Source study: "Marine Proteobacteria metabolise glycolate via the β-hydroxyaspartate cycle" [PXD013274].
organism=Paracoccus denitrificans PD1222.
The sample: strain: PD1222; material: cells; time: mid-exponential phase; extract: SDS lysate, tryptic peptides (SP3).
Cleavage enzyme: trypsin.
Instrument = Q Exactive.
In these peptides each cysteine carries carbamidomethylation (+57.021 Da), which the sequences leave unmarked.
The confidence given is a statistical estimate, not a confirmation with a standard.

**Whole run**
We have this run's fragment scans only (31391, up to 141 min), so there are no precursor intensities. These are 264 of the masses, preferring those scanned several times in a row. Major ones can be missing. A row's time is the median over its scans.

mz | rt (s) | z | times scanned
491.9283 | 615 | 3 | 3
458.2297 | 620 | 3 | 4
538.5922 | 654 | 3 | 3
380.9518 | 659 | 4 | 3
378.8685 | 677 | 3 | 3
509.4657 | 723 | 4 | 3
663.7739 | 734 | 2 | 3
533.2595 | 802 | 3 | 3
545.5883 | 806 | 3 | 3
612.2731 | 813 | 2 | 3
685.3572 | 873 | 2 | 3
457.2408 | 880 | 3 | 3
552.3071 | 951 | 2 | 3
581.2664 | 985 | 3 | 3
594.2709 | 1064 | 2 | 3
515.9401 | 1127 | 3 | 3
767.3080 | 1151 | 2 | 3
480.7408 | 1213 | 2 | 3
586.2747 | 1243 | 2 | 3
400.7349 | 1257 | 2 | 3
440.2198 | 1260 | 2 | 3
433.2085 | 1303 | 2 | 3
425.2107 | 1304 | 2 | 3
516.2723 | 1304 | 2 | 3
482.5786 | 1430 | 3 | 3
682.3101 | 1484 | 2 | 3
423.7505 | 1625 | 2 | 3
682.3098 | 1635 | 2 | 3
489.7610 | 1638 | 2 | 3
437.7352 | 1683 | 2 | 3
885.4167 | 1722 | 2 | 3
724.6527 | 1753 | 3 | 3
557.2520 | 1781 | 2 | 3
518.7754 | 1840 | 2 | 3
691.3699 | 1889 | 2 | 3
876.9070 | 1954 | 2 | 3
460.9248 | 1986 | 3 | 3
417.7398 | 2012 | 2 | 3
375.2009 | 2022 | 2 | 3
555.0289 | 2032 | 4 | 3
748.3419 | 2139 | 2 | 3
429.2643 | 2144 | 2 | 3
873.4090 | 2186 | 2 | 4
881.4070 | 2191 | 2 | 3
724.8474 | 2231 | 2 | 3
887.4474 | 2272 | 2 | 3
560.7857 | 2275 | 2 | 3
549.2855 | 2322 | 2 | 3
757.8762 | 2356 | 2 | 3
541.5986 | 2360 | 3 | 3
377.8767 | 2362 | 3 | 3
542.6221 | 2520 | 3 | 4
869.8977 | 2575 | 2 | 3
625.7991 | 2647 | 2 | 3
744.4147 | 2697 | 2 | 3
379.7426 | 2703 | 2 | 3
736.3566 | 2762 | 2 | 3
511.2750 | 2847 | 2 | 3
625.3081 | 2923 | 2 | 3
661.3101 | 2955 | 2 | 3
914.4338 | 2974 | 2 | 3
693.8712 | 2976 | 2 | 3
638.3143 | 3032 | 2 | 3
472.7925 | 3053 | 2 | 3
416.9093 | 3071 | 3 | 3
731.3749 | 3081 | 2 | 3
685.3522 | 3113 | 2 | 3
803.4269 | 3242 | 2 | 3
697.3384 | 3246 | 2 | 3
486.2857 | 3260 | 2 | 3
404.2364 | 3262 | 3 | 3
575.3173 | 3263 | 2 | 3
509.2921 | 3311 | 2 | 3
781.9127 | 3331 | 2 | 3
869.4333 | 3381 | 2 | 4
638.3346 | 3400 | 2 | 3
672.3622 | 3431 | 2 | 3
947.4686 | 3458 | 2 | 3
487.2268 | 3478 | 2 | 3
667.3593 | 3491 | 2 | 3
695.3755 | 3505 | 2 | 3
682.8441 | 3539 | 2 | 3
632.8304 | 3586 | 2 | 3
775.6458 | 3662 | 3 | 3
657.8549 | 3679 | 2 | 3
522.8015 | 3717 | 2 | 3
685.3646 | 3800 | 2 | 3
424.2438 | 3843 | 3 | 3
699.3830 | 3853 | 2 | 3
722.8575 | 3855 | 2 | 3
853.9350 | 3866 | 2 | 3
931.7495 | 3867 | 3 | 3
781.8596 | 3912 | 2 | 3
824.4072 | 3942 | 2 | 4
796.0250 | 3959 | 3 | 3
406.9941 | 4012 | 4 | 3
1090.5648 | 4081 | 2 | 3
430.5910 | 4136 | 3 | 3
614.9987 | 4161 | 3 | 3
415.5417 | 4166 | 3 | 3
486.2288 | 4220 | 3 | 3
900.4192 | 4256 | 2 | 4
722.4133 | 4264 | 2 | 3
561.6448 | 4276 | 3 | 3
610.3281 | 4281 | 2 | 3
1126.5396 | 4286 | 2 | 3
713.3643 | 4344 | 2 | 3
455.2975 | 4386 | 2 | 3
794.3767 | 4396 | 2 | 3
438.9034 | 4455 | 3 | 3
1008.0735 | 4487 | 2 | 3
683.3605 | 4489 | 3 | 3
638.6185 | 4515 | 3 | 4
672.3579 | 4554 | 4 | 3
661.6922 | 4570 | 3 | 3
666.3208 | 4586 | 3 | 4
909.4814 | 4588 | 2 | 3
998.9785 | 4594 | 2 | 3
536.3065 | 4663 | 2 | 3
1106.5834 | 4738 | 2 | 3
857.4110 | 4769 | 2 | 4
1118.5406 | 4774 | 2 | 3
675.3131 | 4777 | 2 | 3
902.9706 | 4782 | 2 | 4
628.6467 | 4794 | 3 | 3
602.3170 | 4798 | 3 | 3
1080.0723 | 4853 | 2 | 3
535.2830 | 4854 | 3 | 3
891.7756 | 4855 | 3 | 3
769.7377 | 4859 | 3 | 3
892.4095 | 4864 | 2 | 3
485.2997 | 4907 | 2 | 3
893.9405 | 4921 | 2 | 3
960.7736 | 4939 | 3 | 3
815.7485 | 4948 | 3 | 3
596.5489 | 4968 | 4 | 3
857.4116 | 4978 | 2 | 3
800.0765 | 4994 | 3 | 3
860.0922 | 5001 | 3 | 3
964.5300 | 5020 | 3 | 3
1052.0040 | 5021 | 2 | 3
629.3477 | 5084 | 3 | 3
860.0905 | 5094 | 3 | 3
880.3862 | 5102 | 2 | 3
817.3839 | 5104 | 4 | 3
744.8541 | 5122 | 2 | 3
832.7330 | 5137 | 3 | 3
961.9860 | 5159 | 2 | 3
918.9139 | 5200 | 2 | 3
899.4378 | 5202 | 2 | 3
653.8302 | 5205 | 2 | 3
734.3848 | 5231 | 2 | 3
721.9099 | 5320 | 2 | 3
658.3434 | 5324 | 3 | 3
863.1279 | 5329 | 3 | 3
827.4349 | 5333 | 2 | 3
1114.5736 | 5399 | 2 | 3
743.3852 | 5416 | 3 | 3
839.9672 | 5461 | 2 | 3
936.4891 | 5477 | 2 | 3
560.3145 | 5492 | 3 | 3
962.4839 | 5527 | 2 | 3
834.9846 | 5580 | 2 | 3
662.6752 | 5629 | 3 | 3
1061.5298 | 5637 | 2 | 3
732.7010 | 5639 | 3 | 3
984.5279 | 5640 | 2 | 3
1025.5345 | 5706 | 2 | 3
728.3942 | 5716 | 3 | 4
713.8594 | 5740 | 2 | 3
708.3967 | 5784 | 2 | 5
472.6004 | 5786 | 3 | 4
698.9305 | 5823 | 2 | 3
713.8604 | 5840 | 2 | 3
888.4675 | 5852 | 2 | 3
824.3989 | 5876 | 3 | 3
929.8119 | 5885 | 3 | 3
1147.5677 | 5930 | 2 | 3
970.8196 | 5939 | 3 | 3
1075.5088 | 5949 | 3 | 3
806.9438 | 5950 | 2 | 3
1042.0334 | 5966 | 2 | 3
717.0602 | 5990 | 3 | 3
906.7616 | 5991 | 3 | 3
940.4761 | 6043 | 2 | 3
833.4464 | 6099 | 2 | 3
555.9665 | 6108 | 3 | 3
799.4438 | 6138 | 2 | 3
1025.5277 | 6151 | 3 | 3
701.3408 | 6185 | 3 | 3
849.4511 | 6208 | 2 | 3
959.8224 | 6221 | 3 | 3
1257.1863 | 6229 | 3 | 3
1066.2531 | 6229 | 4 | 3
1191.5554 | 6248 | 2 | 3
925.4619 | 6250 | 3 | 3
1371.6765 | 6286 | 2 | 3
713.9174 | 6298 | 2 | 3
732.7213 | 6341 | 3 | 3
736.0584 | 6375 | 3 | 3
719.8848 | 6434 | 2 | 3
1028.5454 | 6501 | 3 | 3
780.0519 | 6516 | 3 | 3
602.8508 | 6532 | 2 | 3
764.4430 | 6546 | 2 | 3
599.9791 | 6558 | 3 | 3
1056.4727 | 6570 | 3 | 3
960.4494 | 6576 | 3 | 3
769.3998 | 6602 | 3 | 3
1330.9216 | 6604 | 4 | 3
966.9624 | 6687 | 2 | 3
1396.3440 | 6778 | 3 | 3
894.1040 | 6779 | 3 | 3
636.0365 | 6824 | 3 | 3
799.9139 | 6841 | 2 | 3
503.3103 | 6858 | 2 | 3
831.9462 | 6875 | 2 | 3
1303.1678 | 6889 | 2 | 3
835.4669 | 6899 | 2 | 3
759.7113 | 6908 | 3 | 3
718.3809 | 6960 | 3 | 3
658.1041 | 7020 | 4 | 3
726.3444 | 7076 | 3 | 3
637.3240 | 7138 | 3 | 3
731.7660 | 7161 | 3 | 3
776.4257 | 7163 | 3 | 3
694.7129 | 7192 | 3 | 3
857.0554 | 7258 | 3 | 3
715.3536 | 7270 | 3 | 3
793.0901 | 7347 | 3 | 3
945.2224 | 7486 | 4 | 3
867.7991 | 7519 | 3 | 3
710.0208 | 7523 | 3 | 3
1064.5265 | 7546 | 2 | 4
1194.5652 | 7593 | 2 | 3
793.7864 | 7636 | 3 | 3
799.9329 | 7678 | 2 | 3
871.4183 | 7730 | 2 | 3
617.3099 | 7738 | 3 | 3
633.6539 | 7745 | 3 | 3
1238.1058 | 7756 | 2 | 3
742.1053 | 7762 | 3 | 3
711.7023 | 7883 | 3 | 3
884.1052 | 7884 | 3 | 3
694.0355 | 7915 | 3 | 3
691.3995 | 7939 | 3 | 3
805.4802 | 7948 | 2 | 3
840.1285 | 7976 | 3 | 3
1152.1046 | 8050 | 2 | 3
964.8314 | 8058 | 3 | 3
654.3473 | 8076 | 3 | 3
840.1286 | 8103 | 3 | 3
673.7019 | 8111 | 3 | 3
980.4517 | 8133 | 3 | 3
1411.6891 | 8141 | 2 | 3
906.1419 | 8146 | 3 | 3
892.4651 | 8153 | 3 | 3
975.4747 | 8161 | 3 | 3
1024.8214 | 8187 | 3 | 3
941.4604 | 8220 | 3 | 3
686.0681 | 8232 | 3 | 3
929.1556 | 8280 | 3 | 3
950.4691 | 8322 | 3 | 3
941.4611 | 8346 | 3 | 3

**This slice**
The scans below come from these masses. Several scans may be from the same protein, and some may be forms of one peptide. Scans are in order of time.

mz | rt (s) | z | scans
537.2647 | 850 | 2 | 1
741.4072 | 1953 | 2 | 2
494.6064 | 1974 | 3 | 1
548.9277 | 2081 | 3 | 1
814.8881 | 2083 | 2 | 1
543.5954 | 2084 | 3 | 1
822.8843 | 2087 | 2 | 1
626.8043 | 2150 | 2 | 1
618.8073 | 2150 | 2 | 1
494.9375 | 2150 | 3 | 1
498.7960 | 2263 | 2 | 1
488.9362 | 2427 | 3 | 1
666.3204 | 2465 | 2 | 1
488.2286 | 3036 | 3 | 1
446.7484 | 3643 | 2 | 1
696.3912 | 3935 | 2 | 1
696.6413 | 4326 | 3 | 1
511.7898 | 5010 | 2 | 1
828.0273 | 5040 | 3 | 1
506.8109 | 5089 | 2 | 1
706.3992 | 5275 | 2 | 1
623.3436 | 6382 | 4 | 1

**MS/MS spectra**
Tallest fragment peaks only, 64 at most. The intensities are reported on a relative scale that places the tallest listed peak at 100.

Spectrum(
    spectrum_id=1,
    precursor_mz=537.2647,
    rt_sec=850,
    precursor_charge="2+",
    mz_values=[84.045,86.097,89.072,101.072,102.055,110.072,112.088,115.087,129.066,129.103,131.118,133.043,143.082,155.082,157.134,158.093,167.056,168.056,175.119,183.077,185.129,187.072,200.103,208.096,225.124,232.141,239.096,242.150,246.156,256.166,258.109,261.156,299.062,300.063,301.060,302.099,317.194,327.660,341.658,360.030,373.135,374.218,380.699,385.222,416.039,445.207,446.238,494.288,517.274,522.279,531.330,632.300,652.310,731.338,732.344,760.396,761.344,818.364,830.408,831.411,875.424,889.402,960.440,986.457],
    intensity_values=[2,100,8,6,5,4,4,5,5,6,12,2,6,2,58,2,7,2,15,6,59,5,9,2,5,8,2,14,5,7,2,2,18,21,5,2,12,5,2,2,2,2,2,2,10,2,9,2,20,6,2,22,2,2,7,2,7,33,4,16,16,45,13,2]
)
Call: LAAGEDAEAAR 99%
Assigned peaks: 175.12: y1, 246.16: y2, 317.19: y3, 446.24: y4, 517.27: y5, 632.30: y6, 761.34: y7, 818.36: y8, 889.40: y9, 445.21: y9^2, 960.44: y10, 185.13: b2, 256.17: b3, 158.09: y1-NH3, 157.13: a2, 101.07: internal-AG-CO, 115.09: internal-AA-CO, 129.07: internal-AG, 143.08: internal-AA, 187.07: internal-GE, 200.10: internal-AAG, 258.11: internal-AGE, 302.10: internal-GED, 373.14: internal-AGED, 84.05: imm. E-H2O, 86.10: imm. L/I, 102.06: imm. E, 112.09: imm. R-NH3

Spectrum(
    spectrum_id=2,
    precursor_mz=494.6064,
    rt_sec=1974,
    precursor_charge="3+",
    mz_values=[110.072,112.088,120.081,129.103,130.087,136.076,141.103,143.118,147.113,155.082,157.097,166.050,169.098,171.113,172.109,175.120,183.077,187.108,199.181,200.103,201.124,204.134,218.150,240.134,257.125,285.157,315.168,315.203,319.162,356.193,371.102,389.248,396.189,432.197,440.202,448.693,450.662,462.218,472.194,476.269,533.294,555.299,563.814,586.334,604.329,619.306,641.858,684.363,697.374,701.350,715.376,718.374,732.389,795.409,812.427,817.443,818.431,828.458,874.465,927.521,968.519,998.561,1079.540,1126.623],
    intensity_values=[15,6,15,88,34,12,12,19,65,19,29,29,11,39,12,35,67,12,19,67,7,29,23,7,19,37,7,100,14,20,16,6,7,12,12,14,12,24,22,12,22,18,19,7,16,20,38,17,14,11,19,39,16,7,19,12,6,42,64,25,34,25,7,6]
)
Call: AQGVQAVIERDPAK 99%
Assigned peaks: 147.11: y1, 218.15: y2, 315.20: y3, 586.33: y5, 715.38: y6, 828.46: y7, 927.52: y8, 998.56: y9, 1126.62: y10, 563.81: y10^2, 641.86: y12^2, 200.10: b2, 257.13: b3, 356.19: b4, 129.10: y1-H2O, 130.09: y1-NH3, 201.12: y2-NH3, 285.16: y5-NH3^2, 183.08: b2-NH3, 172.11: a2, 141.10: internal-PA-CO, 157.10: internal-GV, 169.10: internal-PA, 112.09: imm. R-NH3
Probably mixed in: IGVNAGSLEK, charge 2, m/z 494.28; its peaks: 171.11: b2, 476.27: y4, 533.29: y5, 604.33: y6, 718.37: y7, 817.44: y8, 874.47: y9

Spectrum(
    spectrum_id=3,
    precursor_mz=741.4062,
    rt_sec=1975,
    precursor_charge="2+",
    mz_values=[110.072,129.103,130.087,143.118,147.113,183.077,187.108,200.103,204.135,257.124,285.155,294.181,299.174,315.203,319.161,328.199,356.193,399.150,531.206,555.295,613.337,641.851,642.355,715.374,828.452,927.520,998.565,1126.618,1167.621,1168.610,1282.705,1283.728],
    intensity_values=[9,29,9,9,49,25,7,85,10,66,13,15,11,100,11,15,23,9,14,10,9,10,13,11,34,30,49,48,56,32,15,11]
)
Same neutral mass as scan 2, at another charge and at about the same time. Recurring here: scan 2's y1, y3, y6, y7, y8, y9, y10 and y12^2.
Call: AQGVQAVIERDPAK 99%
Assigned peaks: 147.11: y1, 315.20: y3, 715.37: y6, 828.45: y7, 927.52: y8, 998.57: y9, 1126.62: y10, 613.34: y11^2, 1282.71: y12, 641.85: y12^2, 200.10: b2, 257.12: b3, 356.19: b4, 555.30: b6, 1167.62: b11, 129.10: y1-H2O, 130.09: y1-NH3, 183.08: b2-NH3, 328.20: a4, 285.16: internal-QGV, 642.36: y12^2 13C

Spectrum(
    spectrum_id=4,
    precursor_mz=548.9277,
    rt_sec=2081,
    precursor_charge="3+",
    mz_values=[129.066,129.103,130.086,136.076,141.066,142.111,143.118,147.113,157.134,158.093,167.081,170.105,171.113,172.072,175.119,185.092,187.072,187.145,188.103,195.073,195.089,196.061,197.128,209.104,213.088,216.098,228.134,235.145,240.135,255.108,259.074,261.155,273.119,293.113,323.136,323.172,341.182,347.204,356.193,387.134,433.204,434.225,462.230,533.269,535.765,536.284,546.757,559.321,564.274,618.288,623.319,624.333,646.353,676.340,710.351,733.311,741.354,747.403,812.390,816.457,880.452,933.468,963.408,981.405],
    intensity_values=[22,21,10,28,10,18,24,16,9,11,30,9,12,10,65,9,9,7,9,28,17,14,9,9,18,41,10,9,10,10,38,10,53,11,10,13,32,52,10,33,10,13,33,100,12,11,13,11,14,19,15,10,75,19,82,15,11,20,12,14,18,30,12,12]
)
Call: EM(+15.99)QLGHGETIADTAR 99%
Assigned peaks: 175.12: y1, 347.20: y3, 462.23: y4, 533.27: y5, 646.35: y6, 747.40: y7, 933.47: y9, 535.77: y10^2, 564.27: y11^2, 158.09: y1-NH3, 676.34: y13-NH3^2, 213.09: b2-CH4SO, 259.07: b2-H2O, 387.13: b3-H2O, 981.41: b9-H2O

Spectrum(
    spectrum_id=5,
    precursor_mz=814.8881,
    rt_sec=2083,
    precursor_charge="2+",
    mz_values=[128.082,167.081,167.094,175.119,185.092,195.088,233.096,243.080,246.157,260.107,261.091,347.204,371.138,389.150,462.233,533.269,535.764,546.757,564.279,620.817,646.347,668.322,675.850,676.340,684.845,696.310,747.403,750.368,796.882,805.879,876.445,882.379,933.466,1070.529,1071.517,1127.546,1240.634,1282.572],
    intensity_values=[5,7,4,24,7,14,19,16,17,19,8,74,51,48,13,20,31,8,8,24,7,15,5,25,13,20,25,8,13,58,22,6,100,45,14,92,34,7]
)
Relative to scan 4, this peptide measures about 16.00 Da lighter. Shared peaks include scan 4's y3, y4, y5, y6, y7, y9, y10^2 and y11^2.
Call: EMQLGHGETIADTAR 99%
Assigned peaks: 175.12: y1, 246.16: y2, 347.20: y3, 462.23: y4, 533.27: y5, 646.35: y6, 747.40: y7, 876.45: y8, 933.47: y9, 1070.53: y10, 535.76: y10^2, 1127.55: y11, 564.28: y11^2, 1240.63: y12, 620.82: y12^2, 684.85: y13^2, 750.37: y14^2, 261.09: b2, 389.15: b3, 696.31: b6, 882.38: b8, 1282.57: b12, 675.85: y13-H2O^2, 676.34: y13-NH3^2, 243.08: b2-H2O, 371.14: b3-H2O, 233.10: a2, 668.32: a6, 805.88: parent-H2O^2, 167.09: internal-GH-CO, 195.09: internal-GH, 260.11: internal-MQ

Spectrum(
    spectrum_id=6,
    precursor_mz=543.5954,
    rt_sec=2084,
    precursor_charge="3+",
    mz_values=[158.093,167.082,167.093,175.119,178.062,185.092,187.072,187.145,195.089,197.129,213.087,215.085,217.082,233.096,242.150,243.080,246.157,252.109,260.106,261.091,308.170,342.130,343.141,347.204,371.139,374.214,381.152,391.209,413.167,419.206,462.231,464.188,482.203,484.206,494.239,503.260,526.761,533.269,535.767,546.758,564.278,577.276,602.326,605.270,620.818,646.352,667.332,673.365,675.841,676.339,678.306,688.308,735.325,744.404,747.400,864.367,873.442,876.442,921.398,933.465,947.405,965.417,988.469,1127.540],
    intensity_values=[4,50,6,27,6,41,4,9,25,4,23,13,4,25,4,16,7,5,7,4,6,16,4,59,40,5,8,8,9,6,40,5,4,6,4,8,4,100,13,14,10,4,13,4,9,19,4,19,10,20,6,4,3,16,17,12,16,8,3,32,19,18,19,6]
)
Same neutral mass as scan 5, in a different charge state and at about the same time. The peaks in common include that scan's y6, y7, y8, y9, y10^2, y11, y11^2 and y12^2.
Call: EMQLGHGETIADTAR 99%
Assigned peaks: 175.12: y1, 246.16: y2, 347.20: y3, 462.23: y4, 533.27: y5, 646.35: y6, 747.40: y7, 876.44: y8, 933.47: y9, 535.77: y10^2, 1127.54: y11, 564.28: y11^2, 620.82: y12^2, 261.09: b2, 158.09: y1-NH3, 526.76: y10-H2O^2, 675.84: y13-H2O^2, 676.34: y13-NH3^2, 243.08: b2-H2O, 371.14: b3-H2O, 678.31: b6-H2O, 735.33: b7-H2O, 864.37: b8-H2O, 965.42: b9-H2O, 233.10: a2, 167.09: internal-GH-CO, 187.07: internal-GE, 195.09: internal-GH, 217.08: internal-DT, 242.15: internal-QL, 252.11: internal-GHG, 260.11: internal-MQ, 308.17: internal-LGH, 381.15: internal-GHGE

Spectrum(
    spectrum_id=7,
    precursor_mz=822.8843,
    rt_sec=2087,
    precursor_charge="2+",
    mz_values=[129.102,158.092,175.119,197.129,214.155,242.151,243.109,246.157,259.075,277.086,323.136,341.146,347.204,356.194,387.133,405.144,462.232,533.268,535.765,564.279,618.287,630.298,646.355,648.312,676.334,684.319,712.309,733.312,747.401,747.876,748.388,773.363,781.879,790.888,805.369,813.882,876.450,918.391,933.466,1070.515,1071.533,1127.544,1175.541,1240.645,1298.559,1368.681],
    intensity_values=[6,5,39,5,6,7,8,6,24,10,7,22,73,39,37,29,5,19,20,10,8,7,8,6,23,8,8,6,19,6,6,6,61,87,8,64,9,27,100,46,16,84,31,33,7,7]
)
Same neutral mass as scan 4, in a different charge state and at about the same time. Shared peaks include that scan's y3, y4, y5, y6, y7, y9, y10^2 and y11^2.
Call: EM(+15.99)QLGHGETIADTAR 99%
Assigned peaks: 175.12: y1, 246.16: y2, 347.20: y3, 462.23: y4, 533.27: y5, 646.36: y6, 747.40: y7, 876.45: y8, 933.47: y9, 1070.52: y10, 535.77: y10^2, 1127.54: y11, 564.28: y11^2, 1240.65: y12, 1368.68: y13, 277.09: b2, 405.14: b3, 712.31: b6, 1298.56: b12, 158.09: y1-NH3, 676.33: y13-NH3^2, 259.08: b2-H2O, 341.15: b3-CH4SO, 387.13: b3-H2O, 648.31: b6-CH4SO, 684.32: a6, 790.89: parent-CH4SO^2, 813.88: parent-H2O^2, 214.16: internal-QL-CO, 242.15: internal-QL

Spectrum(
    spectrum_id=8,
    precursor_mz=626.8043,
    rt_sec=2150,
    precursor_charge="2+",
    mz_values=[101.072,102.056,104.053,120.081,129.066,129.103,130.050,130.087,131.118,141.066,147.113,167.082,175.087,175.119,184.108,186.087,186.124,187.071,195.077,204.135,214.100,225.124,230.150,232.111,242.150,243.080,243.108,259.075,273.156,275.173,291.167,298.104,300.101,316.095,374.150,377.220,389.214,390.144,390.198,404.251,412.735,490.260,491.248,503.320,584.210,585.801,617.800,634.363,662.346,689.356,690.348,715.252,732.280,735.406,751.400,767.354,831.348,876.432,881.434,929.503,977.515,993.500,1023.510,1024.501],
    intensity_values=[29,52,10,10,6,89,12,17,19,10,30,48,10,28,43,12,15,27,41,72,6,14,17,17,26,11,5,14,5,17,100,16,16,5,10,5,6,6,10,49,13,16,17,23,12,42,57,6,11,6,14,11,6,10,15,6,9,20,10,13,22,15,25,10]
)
Call: QM(+15.99)GGQTMVLSGK 80%; QMGGQTM(+15.99)VLSGK 15%
Too few site-determining ions to place the modification firmly.
Assigned peaks under the best match: 147.11: y1, 204.14: y2, 291.17: y3, 404.25: y4, 503.32: y5, 634.36: y6, 735.41: y7, 977.52: y10, 390.14: b4, 129.10: y1-H2O, 130.09: y1-NH3, 186.12: y2-H2O, 273.16: y3-H2O, 259.08: b2-NH3, 316.10: b3-NH3, 732.28: b7-H2O, 831.35: b8-H2O, 101.07: a1, 617.80: parent-H2O^2, 243.11: internal-GGQ, 104.05: imm. M

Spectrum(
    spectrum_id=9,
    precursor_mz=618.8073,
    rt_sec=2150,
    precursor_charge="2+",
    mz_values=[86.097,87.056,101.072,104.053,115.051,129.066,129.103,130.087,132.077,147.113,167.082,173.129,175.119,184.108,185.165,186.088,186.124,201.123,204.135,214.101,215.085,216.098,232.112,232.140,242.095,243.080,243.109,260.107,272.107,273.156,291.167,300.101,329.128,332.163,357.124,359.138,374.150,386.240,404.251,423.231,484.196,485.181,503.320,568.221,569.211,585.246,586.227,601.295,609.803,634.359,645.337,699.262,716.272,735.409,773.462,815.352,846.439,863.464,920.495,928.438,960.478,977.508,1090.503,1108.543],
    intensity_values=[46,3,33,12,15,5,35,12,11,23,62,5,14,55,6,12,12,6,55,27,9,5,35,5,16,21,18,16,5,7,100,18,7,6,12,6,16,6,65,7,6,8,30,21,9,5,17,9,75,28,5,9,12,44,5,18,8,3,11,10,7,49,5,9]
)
Call: QMGGQTMVLSGK 99%
Assigned peaks: 147.11: y1, 204.14: y2, 291.17: y3, 404.25: y4, 503.32: y5, 634.36: y6, 735.41: y7, 863.46: y8, 920.50: y9, 977.51: y10, 1108.54: y11, 260.11: b2, 374.15: b4, 1090.50: b11, 129.10: y1-H2O, 130.09: y1-NH3, 186.12: y2-H2O, 273.16: y3-H2O, 386.24: y4-H2O, 846.44: y8-NH3, 423.23: y8-H2O^2, 960.48: y10-NH3, 242.10: b2-H2O, 243.08: b2-NH3, 300.10: b3-NH3, 357.12: b4-NH3, 484.20: b5-H2O, 485.18: b5-NH3, 585.25: b6-H2O, 586.23: b6-NH3, 815.35: b8-H2O, 928.44: b9-H2O, 101.07: a1, 232.11: a2, 609.80: parent-H2O^2, 87.06: internal-GG-CO, 115.05: internal-GG, 173.13: internal-LS-CO, 186.09: internal-GQ, 201.12: internal-LS, 243.11: internal-GGQ, 332.16: internal-TMV, 86.10: imm. L/I, 104.05: imm. M

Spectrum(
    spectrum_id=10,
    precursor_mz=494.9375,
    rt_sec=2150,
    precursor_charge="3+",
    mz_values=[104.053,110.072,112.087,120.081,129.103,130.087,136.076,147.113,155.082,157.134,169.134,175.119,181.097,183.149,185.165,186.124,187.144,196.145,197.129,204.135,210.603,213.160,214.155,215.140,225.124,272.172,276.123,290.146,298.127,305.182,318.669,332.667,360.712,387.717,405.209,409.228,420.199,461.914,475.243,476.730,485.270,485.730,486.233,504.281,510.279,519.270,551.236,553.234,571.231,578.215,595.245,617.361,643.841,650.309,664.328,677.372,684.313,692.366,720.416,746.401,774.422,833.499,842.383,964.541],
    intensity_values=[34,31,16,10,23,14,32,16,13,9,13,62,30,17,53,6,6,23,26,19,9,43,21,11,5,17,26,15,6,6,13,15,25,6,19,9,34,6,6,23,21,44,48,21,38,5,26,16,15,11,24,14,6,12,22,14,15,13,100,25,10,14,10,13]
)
Call: VPGAGHMLPITHPR 99%
Assigned peaks: 175.12: y1, 272.17: y2, 409.23: y3, 510.28: y4, 720.42: y6, 360.71: y6^2, 833.50: y7, 964.54: y8, 643.84: y12^2, 692.37: y13^2, 461.91: y13^3, 197.13: b2, 519.27: b6, 650.31: b7, 169.13: a2, 420.20: internal-PGAGH, 551.24: internal-PGAGHM, 104.05: imm. M, 110.07: imm. H, 112.09: imm. R-NH3

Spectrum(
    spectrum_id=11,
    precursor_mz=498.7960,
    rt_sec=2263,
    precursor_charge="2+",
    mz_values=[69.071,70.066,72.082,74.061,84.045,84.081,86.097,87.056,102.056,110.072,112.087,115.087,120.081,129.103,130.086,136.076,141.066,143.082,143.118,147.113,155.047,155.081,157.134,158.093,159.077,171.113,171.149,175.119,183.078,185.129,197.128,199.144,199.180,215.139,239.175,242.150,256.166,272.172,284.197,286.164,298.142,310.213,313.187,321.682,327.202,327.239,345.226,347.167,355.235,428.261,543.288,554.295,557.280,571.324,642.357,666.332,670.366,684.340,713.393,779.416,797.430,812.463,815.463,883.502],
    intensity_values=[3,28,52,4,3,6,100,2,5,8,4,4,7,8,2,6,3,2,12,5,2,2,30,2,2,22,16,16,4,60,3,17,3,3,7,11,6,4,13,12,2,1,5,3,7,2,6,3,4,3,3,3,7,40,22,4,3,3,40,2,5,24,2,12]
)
Call: IAVAAPEAVR 99%
Assigned peaks: 175.12: y1, 345.23: y3, 571.32: y5, 286.16: y5^2, 642.36: y6, 321.68: y6^2, 713.39: y7, 812.46: y8, 883.50: y9, 185.13: b2, 284.20: b3, 355.24: b4, 158.09: y1-NH3, 554.30: y5-NH3, 157.13: a2, 327.24: a4, 115.09: internal-AA-CO, 143.08: internal-AA, 143.12: internal-AV-CO, 171.11: internal-AV, 242.15: internal-AVA, 298.14: internal-APE, 313.19: internal-AVAA, 70.07: imm. P, 72.08: imm. V, 84.05: imm. E-H2O, 86.10: imm. L/I, 102.06: imm. E, 112.09: imm. R-NH3

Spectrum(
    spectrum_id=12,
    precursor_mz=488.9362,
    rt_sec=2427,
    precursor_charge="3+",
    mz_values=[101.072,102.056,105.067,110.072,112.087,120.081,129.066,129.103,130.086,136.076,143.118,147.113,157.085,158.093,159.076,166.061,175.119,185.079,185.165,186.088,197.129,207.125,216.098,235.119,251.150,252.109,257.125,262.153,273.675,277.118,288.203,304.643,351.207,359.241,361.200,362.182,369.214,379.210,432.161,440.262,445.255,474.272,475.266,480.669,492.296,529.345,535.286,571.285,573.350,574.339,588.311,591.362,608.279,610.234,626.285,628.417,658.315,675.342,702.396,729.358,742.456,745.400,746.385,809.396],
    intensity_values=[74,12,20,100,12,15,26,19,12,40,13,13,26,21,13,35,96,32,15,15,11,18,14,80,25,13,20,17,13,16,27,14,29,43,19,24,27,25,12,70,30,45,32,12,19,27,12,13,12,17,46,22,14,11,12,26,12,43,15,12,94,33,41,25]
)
Call: QIHLVQASNDALR 99%
Assigned peaks: 175.12: y1, 288.20: y2, 359.24: y3, 474.27: y4, 588.31: y5, 675.34: y6, 746.39: y7, 379.21: b3, 492.30: b4, 591.36: b5, 158.09: y1-NH3, 571.29: y5-NH3, 658.32: y6-NH3, 729.36: y7-NH3, 535.29: y10-NH3^2, 361.20: b3-H2O, 362.18: b3-NH3, 475.27: b4-NH3, 573.35: b5-H2O, 574.34: b5-NH3, 702.40: b6-NH3, 351.21: b6-H2O^2, 101.07: a1, 159.08: internal-AS, 251.15: internal-IH, 110.07: imm. H, 112.09: imm. R-NH3

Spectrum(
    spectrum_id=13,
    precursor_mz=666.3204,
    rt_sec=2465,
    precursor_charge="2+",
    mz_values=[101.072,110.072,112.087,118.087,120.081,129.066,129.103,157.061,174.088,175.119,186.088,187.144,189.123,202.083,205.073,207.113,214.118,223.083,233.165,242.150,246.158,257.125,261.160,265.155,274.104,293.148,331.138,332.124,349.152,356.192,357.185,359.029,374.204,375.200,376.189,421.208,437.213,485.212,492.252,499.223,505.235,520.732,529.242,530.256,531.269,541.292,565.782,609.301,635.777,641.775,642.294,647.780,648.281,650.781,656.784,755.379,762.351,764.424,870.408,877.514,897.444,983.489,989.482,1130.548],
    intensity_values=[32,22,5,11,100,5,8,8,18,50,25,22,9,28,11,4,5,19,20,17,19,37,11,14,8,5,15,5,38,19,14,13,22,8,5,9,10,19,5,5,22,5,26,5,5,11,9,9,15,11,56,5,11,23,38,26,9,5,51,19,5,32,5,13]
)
Call: NSFLDIHNTDR 99%
Assigned peaks: 175.12: y1, 505.24: y4, 642.29: y5, 755.38: y6, 870.41: y7, 983.49: y8, 492.25: y8^2, 1130.55: y9, 565.78: y9^2, 609.30: y10^2, 202.08: b2, 349.15: b3, 331.14: b3-H2O, 332.12: b3-NH3, 174.09: a2, 233.17: internal-FL-CO, 261.16: internal-FL, 376.19: internal-FLD, 110.07: imm. H, 112.09: imm. R-NH3, 120.08: imm. F

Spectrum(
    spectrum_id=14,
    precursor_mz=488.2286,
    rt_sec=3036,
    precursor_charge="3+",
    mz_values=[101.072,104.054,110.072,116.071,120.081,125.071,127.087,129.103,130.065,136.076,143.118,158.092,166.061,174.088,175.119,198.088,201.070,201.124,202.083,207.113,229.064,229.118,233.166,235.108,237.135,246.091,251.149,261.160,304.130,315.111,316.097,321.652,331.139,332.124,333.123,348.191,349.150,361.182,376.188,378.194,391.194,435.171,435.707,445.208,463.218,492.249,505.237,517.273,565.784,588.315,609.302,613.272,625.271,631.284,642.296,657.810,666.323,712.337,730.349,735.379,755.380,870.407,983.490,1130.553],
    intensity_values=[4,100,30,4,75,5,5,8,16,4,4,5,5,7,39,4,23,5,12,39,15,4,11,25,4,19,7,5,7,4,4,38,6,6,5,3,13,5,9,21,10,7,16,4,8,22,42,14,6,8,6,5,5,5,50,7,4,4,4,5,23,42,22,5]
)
Relative to scan 13, this peptide measures about 131.04 Da heavier. Shared peaks include that scan's y5, y6, y7, y8, y8^2, y9, y9^2 and y10^2. Moved by the same mass: that scan's b2 to 333.12 (b3 here).
Call: MNSFLDIHNTDR 99%
Assigned peaks: 175.12: y1, 391.19: y3, 505.24: y4, 642.30: y5, 321.65: y5^2, 755.38: y6, 378.19: y6^2, 870.41: y7, 435.71: y7^2, 983.49: y8, 492.25: y8^2, 1130.55: y9, 565.78: y9^2, 609.30: y10^2, 666.32: y11^2, 246.09: b2, 333.12: b3, 158.09: y1-NH3, 625.27: y5-NH3, 657.81: y11-NH3^2, 229.06: b2-NH3, 315.11: b3-H2O, 316.10: b3-NH3, 174.09: internal-NS-CO, 201.12: internal-LD-CO, 202.08: internal-NS, 207.11: internal-SF-CO, 229.12: internal-LD, 233.17: internal-FL-CO, 235.11: internal-SF, 251.15: internal-IH, 261.16: internal-FL, 331.14: internal-NSF-H2O, 348.19: internal-SFL, 349.15: internal-NSF, 376.19: internal-FLD, 463.22: internal-SFLD, 104.05: imm. M, 110.07: imm. H, 120.08: imm. F

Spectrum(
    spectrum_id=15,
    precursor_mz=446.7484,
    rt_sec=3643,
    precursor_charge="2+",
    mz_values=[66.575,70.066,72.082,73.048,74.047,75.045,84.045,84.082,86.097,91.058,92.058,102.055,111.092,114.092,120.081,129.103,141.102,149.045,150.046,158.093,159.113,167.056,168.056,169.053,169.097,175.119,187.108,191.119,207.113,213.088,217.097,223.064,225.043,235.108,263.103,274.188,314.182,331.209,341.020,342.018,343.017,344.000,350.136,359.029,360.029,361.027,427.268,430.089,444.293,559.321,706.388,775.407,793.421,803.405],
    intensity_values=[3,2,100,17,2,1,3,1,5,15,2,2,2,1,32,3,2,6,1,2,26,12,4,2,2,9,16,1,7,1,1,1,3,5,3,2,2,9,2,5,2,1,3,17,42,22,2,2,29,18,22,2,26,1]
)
Call: VSFDLGVR 99%
Assigned peaks: 175.12: y1, 274.19: y2, 331.21: y3, 444.29: y4, 559.32: y5, 706.39: y6, 793.42: y7, 187.11: b2, 158.09: y1-NH3, 314.18: y3-NH3, 427.27: y4-NH3, 775.41: y7-H2O, 169.10: b2-H2O, 159.11: a2, 207.11: internal-SF-CO, 217.10: internal-SF-H2O, 235.11: internal-SF, 263.10: internal-FD, 350.14: internal-SFD, 72.08: imm. V, 86.10: imm. L/I, 120.08: imm. F

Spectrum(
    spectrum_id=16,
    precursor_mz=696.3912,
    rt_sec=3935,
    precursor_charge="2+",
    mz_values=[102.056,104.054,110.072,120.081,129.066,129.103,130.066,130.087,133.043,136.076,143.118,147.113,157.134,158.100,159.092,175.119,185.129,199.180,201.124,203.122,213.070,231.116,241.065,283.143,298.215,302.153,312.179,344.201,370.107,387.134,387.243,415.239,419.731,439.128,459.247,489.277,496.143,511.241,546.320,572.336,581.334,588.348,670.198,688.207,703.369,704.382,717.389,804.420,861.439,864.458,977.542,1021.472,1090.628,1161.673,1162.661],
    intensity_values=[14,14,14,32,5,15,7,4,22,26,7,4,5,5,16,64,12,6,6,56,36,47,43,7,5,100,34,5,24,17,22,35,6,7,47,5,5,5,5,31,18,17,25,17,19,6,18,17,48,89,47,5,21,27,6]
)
Call: MVALIFEKPSTR 99%
Assigned peaks: 175.12: y1, 588.35: y5, 717.39: y6, 864.46: y7, 977.54: y8, 489.28: y8^2, 1090.63: y9, 1161.67: y10, 581.33: y10^2, 231.12: b2, 302.15: b3, 415.24: b4, 572.34: y10-H2O^2, 203.12: a2, 387.24: a4, 157.13: internal-AL-CO, 185.13: internal-AL, 298.22: internal-ALI, 102.06: imm. E, 104.05: imm. M, 120.08: imm. F

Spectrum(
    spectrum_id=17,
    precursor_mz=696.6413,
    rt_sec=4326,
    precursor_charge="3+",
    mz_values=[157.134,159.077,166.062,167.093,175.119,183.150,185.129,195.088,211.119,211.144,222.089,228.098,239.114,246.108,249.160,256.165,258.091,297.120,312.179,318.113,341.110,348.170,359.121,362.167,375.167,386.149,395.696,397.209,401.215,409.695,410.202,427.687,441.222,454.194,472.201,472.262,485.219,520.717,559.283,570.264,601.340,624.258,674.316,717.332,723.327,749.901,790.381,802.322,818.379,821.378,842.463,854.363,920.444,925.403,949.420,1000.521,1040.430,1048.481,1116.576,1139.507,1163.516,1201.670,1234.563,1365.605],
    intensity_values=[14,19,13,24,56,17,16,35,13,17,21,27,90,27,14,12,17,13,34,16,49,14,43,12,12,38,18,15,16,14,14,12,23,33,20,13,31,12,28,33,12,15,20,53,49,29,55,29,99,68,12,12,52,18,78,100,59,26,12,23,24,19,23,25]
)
Call: THPCQVMADVMTFEEHR 99%
Assigned peaks: 175.12: y1, 312.18: y2, 441.22: y3, 570.26: y4, 717.33: y5, 818.38: y6, 409.70: y6^2, 949.42: y7, 1048.48: y8, 1163.52: y9, 1234.56: y10, 1365.61: y11, 239.11: b2, 624.26: b5, 723.33: b6, 362.17: b6^2, 854.36: b7, 427.69: b7^2, 925.40: b8, 1040.43: b9, 520.72: b9^2, 1139.51: b10, 211.12: a2, 258.09: internal-PC, 318.11: internal-MAD, 386.15: internal-PCQ, 485.22: internal-PCQV

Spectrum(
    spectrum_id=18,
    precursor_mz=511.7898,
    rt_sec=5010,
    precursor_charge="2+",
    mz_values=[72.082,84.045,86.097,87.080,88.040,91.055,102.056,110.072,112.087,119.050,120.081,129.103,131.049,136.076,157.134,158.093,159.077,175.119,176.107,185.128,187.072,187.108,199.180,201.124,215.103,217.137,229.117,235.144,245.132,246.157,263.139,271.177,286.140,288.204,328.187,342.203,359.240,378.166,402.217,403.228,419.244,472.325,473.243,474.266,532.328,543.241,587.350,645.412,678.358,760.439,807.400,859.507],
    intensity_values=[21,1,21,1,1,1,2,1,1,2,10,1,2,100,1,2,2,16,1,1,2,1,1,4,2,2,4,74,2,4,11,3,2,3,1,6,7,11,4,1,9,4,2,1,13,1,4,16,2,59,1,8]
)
Call: YVDLIMIR 99%
Assigned peaks: 175.12: y1, 288.20: y2, 419.24: y3, 532.33: y4, 645.41: y5, 760.44: y6, 859.51: y7, 263.14: b2, 378.17: b3, 158.09: y1-NH3, 271.18: y2-NH3, 402.22: y3-NH3, 473.24: b4-H2O, 235.14: a2, 187.11: internal-VD-CO, 201.12: internal-DL-CO, 215.10: internal-VD, 217.14: internal-IM-CO, 229.12: internal-DL, 245.13: internal-IM, 328.19: internal-VDL, 342.20: internal-DLI, 72.08: imm. V, 86.10: imm. L/I, 88.04: imm. D, 112.09: imm. R-NH3, 136.08: imm. Y
Probably mixed in: DAADVAIAEGFAVER, charge 3, m/z 511.92; its peaks: 187.07: b2, 403.23: y3, 474.27: y4, 543.24: b6, 678.36: y6, 807.40: y7

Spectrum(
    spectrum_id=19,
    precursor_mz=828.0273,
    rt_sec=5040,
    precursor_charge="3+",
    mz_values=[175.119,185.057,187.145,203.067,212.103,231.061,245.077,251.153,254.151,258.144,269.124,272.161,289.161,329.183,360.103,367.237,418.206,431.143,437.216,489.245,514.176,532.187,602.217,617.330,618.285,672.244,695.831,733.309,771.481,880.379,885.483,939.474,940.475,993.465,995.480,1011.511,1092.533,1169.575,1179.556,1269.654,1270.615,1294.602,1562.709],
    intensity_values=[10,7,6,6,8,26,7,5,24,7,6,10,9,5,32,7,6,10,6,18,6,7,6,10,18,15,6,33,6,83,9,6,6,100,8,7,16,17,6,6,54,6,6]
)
Call: DDEATSAVMDGPNSVIFDEAENR 99%
Assigned peaks: 175.12: y1, 289.16: y2, 418.21: y3, 489.25: y4, 618.29: y5, 733.31: y6, 880.38: y7, 993.47: y8, 1092.53: y9, 1179.56: y10, 695.83: y12^2, 1562.71: y14, 231.06: b2, 360.10: b3, 431.14: b4, 532.19: b5, 514.18: b5-H2O, 672.24: b7-H2O, 203.07: a2, 212.10: internal-PN, 245.08: internal-DE, 258.14: internal-SAV, 269.12: internal-GPN

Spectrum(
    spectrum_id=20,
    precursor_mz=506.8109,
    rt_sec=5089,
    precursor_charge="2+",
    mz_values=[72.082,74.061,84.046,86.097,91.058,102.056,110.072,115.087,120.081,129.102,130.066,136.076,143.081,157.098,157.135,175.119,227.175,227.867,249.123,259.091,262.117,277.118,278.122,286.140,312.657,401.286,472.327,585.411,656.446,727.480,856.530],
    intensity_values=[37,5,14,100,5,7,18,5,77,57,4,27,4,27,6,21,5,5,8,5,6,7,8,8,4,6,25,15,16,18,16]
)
Call: GVEAALAILR 99%
Assigned peaks: 175.12: y1, 401.29: y3, 472.33: y4, 585.41: y5, 656.45: y6, 727.48: y7, 856.53: y8, 157.10: b2, 286.14: b3, 129.10: a2, 115.09: internal-AA-CO, 143.08: internal-AA, 227.18: internal-IL, 72.08: imm. V, 84.05: imm. E-H2O, 86.10: imm. L/I, 102.06: imm. E

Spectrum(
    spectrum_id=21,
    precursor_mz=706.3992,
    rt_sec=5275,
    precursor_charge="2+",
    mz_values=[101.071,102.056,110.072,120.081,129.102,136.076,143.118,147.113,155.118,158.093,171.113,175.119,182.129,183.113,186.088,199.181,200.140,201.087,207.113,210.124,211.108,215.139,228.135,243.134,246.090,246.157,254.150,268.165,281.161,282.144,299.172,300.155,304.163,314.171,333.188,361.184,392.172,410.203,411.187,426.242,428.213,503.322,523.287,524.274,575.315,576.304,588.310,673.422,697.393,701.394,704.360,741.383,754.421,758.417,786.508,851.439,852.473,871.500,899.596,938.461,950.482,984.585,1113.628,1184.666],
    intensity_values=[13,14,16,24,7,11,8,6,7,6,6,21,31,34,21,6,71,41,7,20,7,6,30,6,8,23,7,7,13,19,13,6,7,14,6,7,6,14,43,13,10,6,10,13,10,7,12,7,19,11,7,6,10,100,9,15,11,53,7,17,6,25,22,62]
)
Call: QVAELIGLNLDRA 99%
Assigned peaks: 246.16: y2, 361.18: y3, 588.31: y5, 701.39: y6, 758.42: y7, 871.50: y8, 984.59: y9, 1113.63: y10, 1184.67: y11, 228.14: b2, 299.17: b3, 428.21: b4, 210.12: b2-H2O, 211.11: b2-NH3, 281.16: b3-H2O, 282.14: b3-NH3, 410.20: b4-H2O, 411.19: b4-NH3, 523.29: b5-H2O, 524.27: b5-NH3, 101.07: a1, 200.14: a2, 697.39: parent-H2O^2, 143.12: internal-VA-CO, 171.11: internal-VA, 201.09: internal-AE, 215.14: internal-EL-CO, 243.13: internal-EL, 300.16: internal-VAE, 314.17: internal-AEL, 102.06: imm. E

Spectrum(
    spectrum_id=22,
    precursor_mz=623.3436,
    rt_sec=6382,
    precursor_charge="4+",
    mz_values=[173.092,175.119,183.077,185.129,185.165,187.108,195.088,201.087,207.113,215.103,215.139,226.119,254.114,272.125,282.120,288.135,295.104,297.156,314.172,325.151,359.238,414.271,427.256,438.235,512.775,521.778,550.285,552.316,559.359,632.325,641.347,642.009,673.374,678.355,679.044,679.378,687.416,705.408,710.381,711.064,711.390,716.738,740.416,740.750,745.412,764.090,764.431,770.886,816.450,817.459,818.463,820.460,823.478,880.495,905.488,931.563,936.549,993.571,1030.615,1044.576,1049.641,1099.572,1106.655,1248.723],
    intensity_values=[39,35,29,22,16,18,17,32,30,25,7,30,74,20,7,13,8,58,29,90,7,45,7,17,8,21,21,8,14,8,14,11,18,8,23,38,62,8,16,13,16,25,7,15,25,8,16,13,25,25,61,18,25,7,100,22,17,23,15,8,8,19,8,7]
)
Call: EAAALIDRPLDLIGHSMGATVALR 99%
Assigned peaks: 175.12: y1, 359.24: y3, 559.36: y5, 687.42: y7, 818.46: y8, 905.49: y9, 521.78: y10^2, 1099.57: y11, 550.29: y11^2, 641.35: y18^3, 679.04: y19^3, 716.74: y20^3, 740.42: y21^3, 764.09: y22^3, 201.09: b2, 272.13: b3, 678.36: b20^3, 512.78: y10-H2O^2, 183.08: b2-H2O, 254.11: b3-H2O, 325.15: b4-H2O, 438.24: b5-H2O, 173.09: a2, 185.13: internal-AL, 195.09: internal-GH, 282.12: internal-GHS, 679.38: y19^3 13C, 740.75: y21^3 13C, 764.43: y22^3 13C

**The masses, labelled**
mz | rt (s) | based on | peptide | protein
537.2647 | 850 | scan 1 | LAAGEDAEAAR | Alpha/beta hydrolase fold protein (A1B8P3)
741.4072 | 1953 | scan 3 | AQGVQAVIERDPAK | argF
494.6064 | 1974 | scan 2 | AQGVQAVIERDPAK | argF
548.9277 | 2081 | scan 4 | EM(+15.99)QLGHGETIADTAR | argF
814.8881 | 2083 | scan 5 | EMQLGHGETIADTAR | argF
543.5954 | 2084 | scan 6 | EMQLGHGETIADTAR | argF
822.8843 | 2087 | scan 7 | EM(+15.99)QLGHGETIADTAR | argF
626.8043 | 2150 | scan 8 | QM(+15.99)GGQTMVLSGK (site uncertain) | argF
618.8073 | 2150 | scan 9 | QMGGQTMVLSGK | argF
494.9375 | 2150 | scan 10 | VPGAGHMLPITHPR | Alpha/beta hydrolase fold protein (A1B8P3)
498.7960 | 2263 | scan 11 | IAVAAPEAVR | Alpha/beta hydrolase fold protein (A1B8P3)
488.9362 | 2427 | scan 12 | QIHLVQASNDALR | Alpha/beta hydrolase fold protein (A1B8P3)
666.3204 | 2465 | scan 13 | NSFLDIHNTDR | argF
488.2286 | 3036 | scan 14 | MNSFLDIHNTDR | argF
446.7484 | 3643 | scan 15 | VSFDLGVR | argF
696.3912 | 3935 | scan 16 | MVALIFEKPSTR | argF
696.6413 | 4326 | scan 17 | THPCQVMADVMTFEEHR | argF
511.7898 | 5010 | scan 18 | YVDLIMIR | argF
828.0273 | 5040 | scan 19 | DDEATSAVMDGPNSVIFDEAENR | argF
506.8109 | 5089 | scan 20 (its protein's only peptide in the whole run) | GVEAALAILR | L-lactate dehydrogenase (Cytochrome) (A1BC78) (rests on one peptide)
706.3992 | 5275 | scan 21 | QVAELIGLNLDRA | Alpha/beta hydrolase fold protein (A1B8P3)
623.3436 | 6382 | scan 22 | EAAALIDRPLDLIGHSMGATVALR | Alpha/beta hydrolase fold protein (A1B8P3)

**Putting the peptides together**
- Scans 1, 10, 11, 12, 21 and 22: 6 peptides of Alpha/beta hydrolase fold protein (Pden_3821, A1B8P3). These scans cover residues 71-104, 133-143, 168-180 and 230-256 of its 256 residues.
- Scans 2, 3, 4, 5, 6, 7, 8, 9, 13, 14, 15, 16, 17, 18 and 19: 10 peptides of Ornithine carbamoyltransferase (argF, A1B3N7). These scans cover residues 1-12, 47-58, 61-95, 100-107, 133-149, 201-214 and 272-294 of its 308 residues.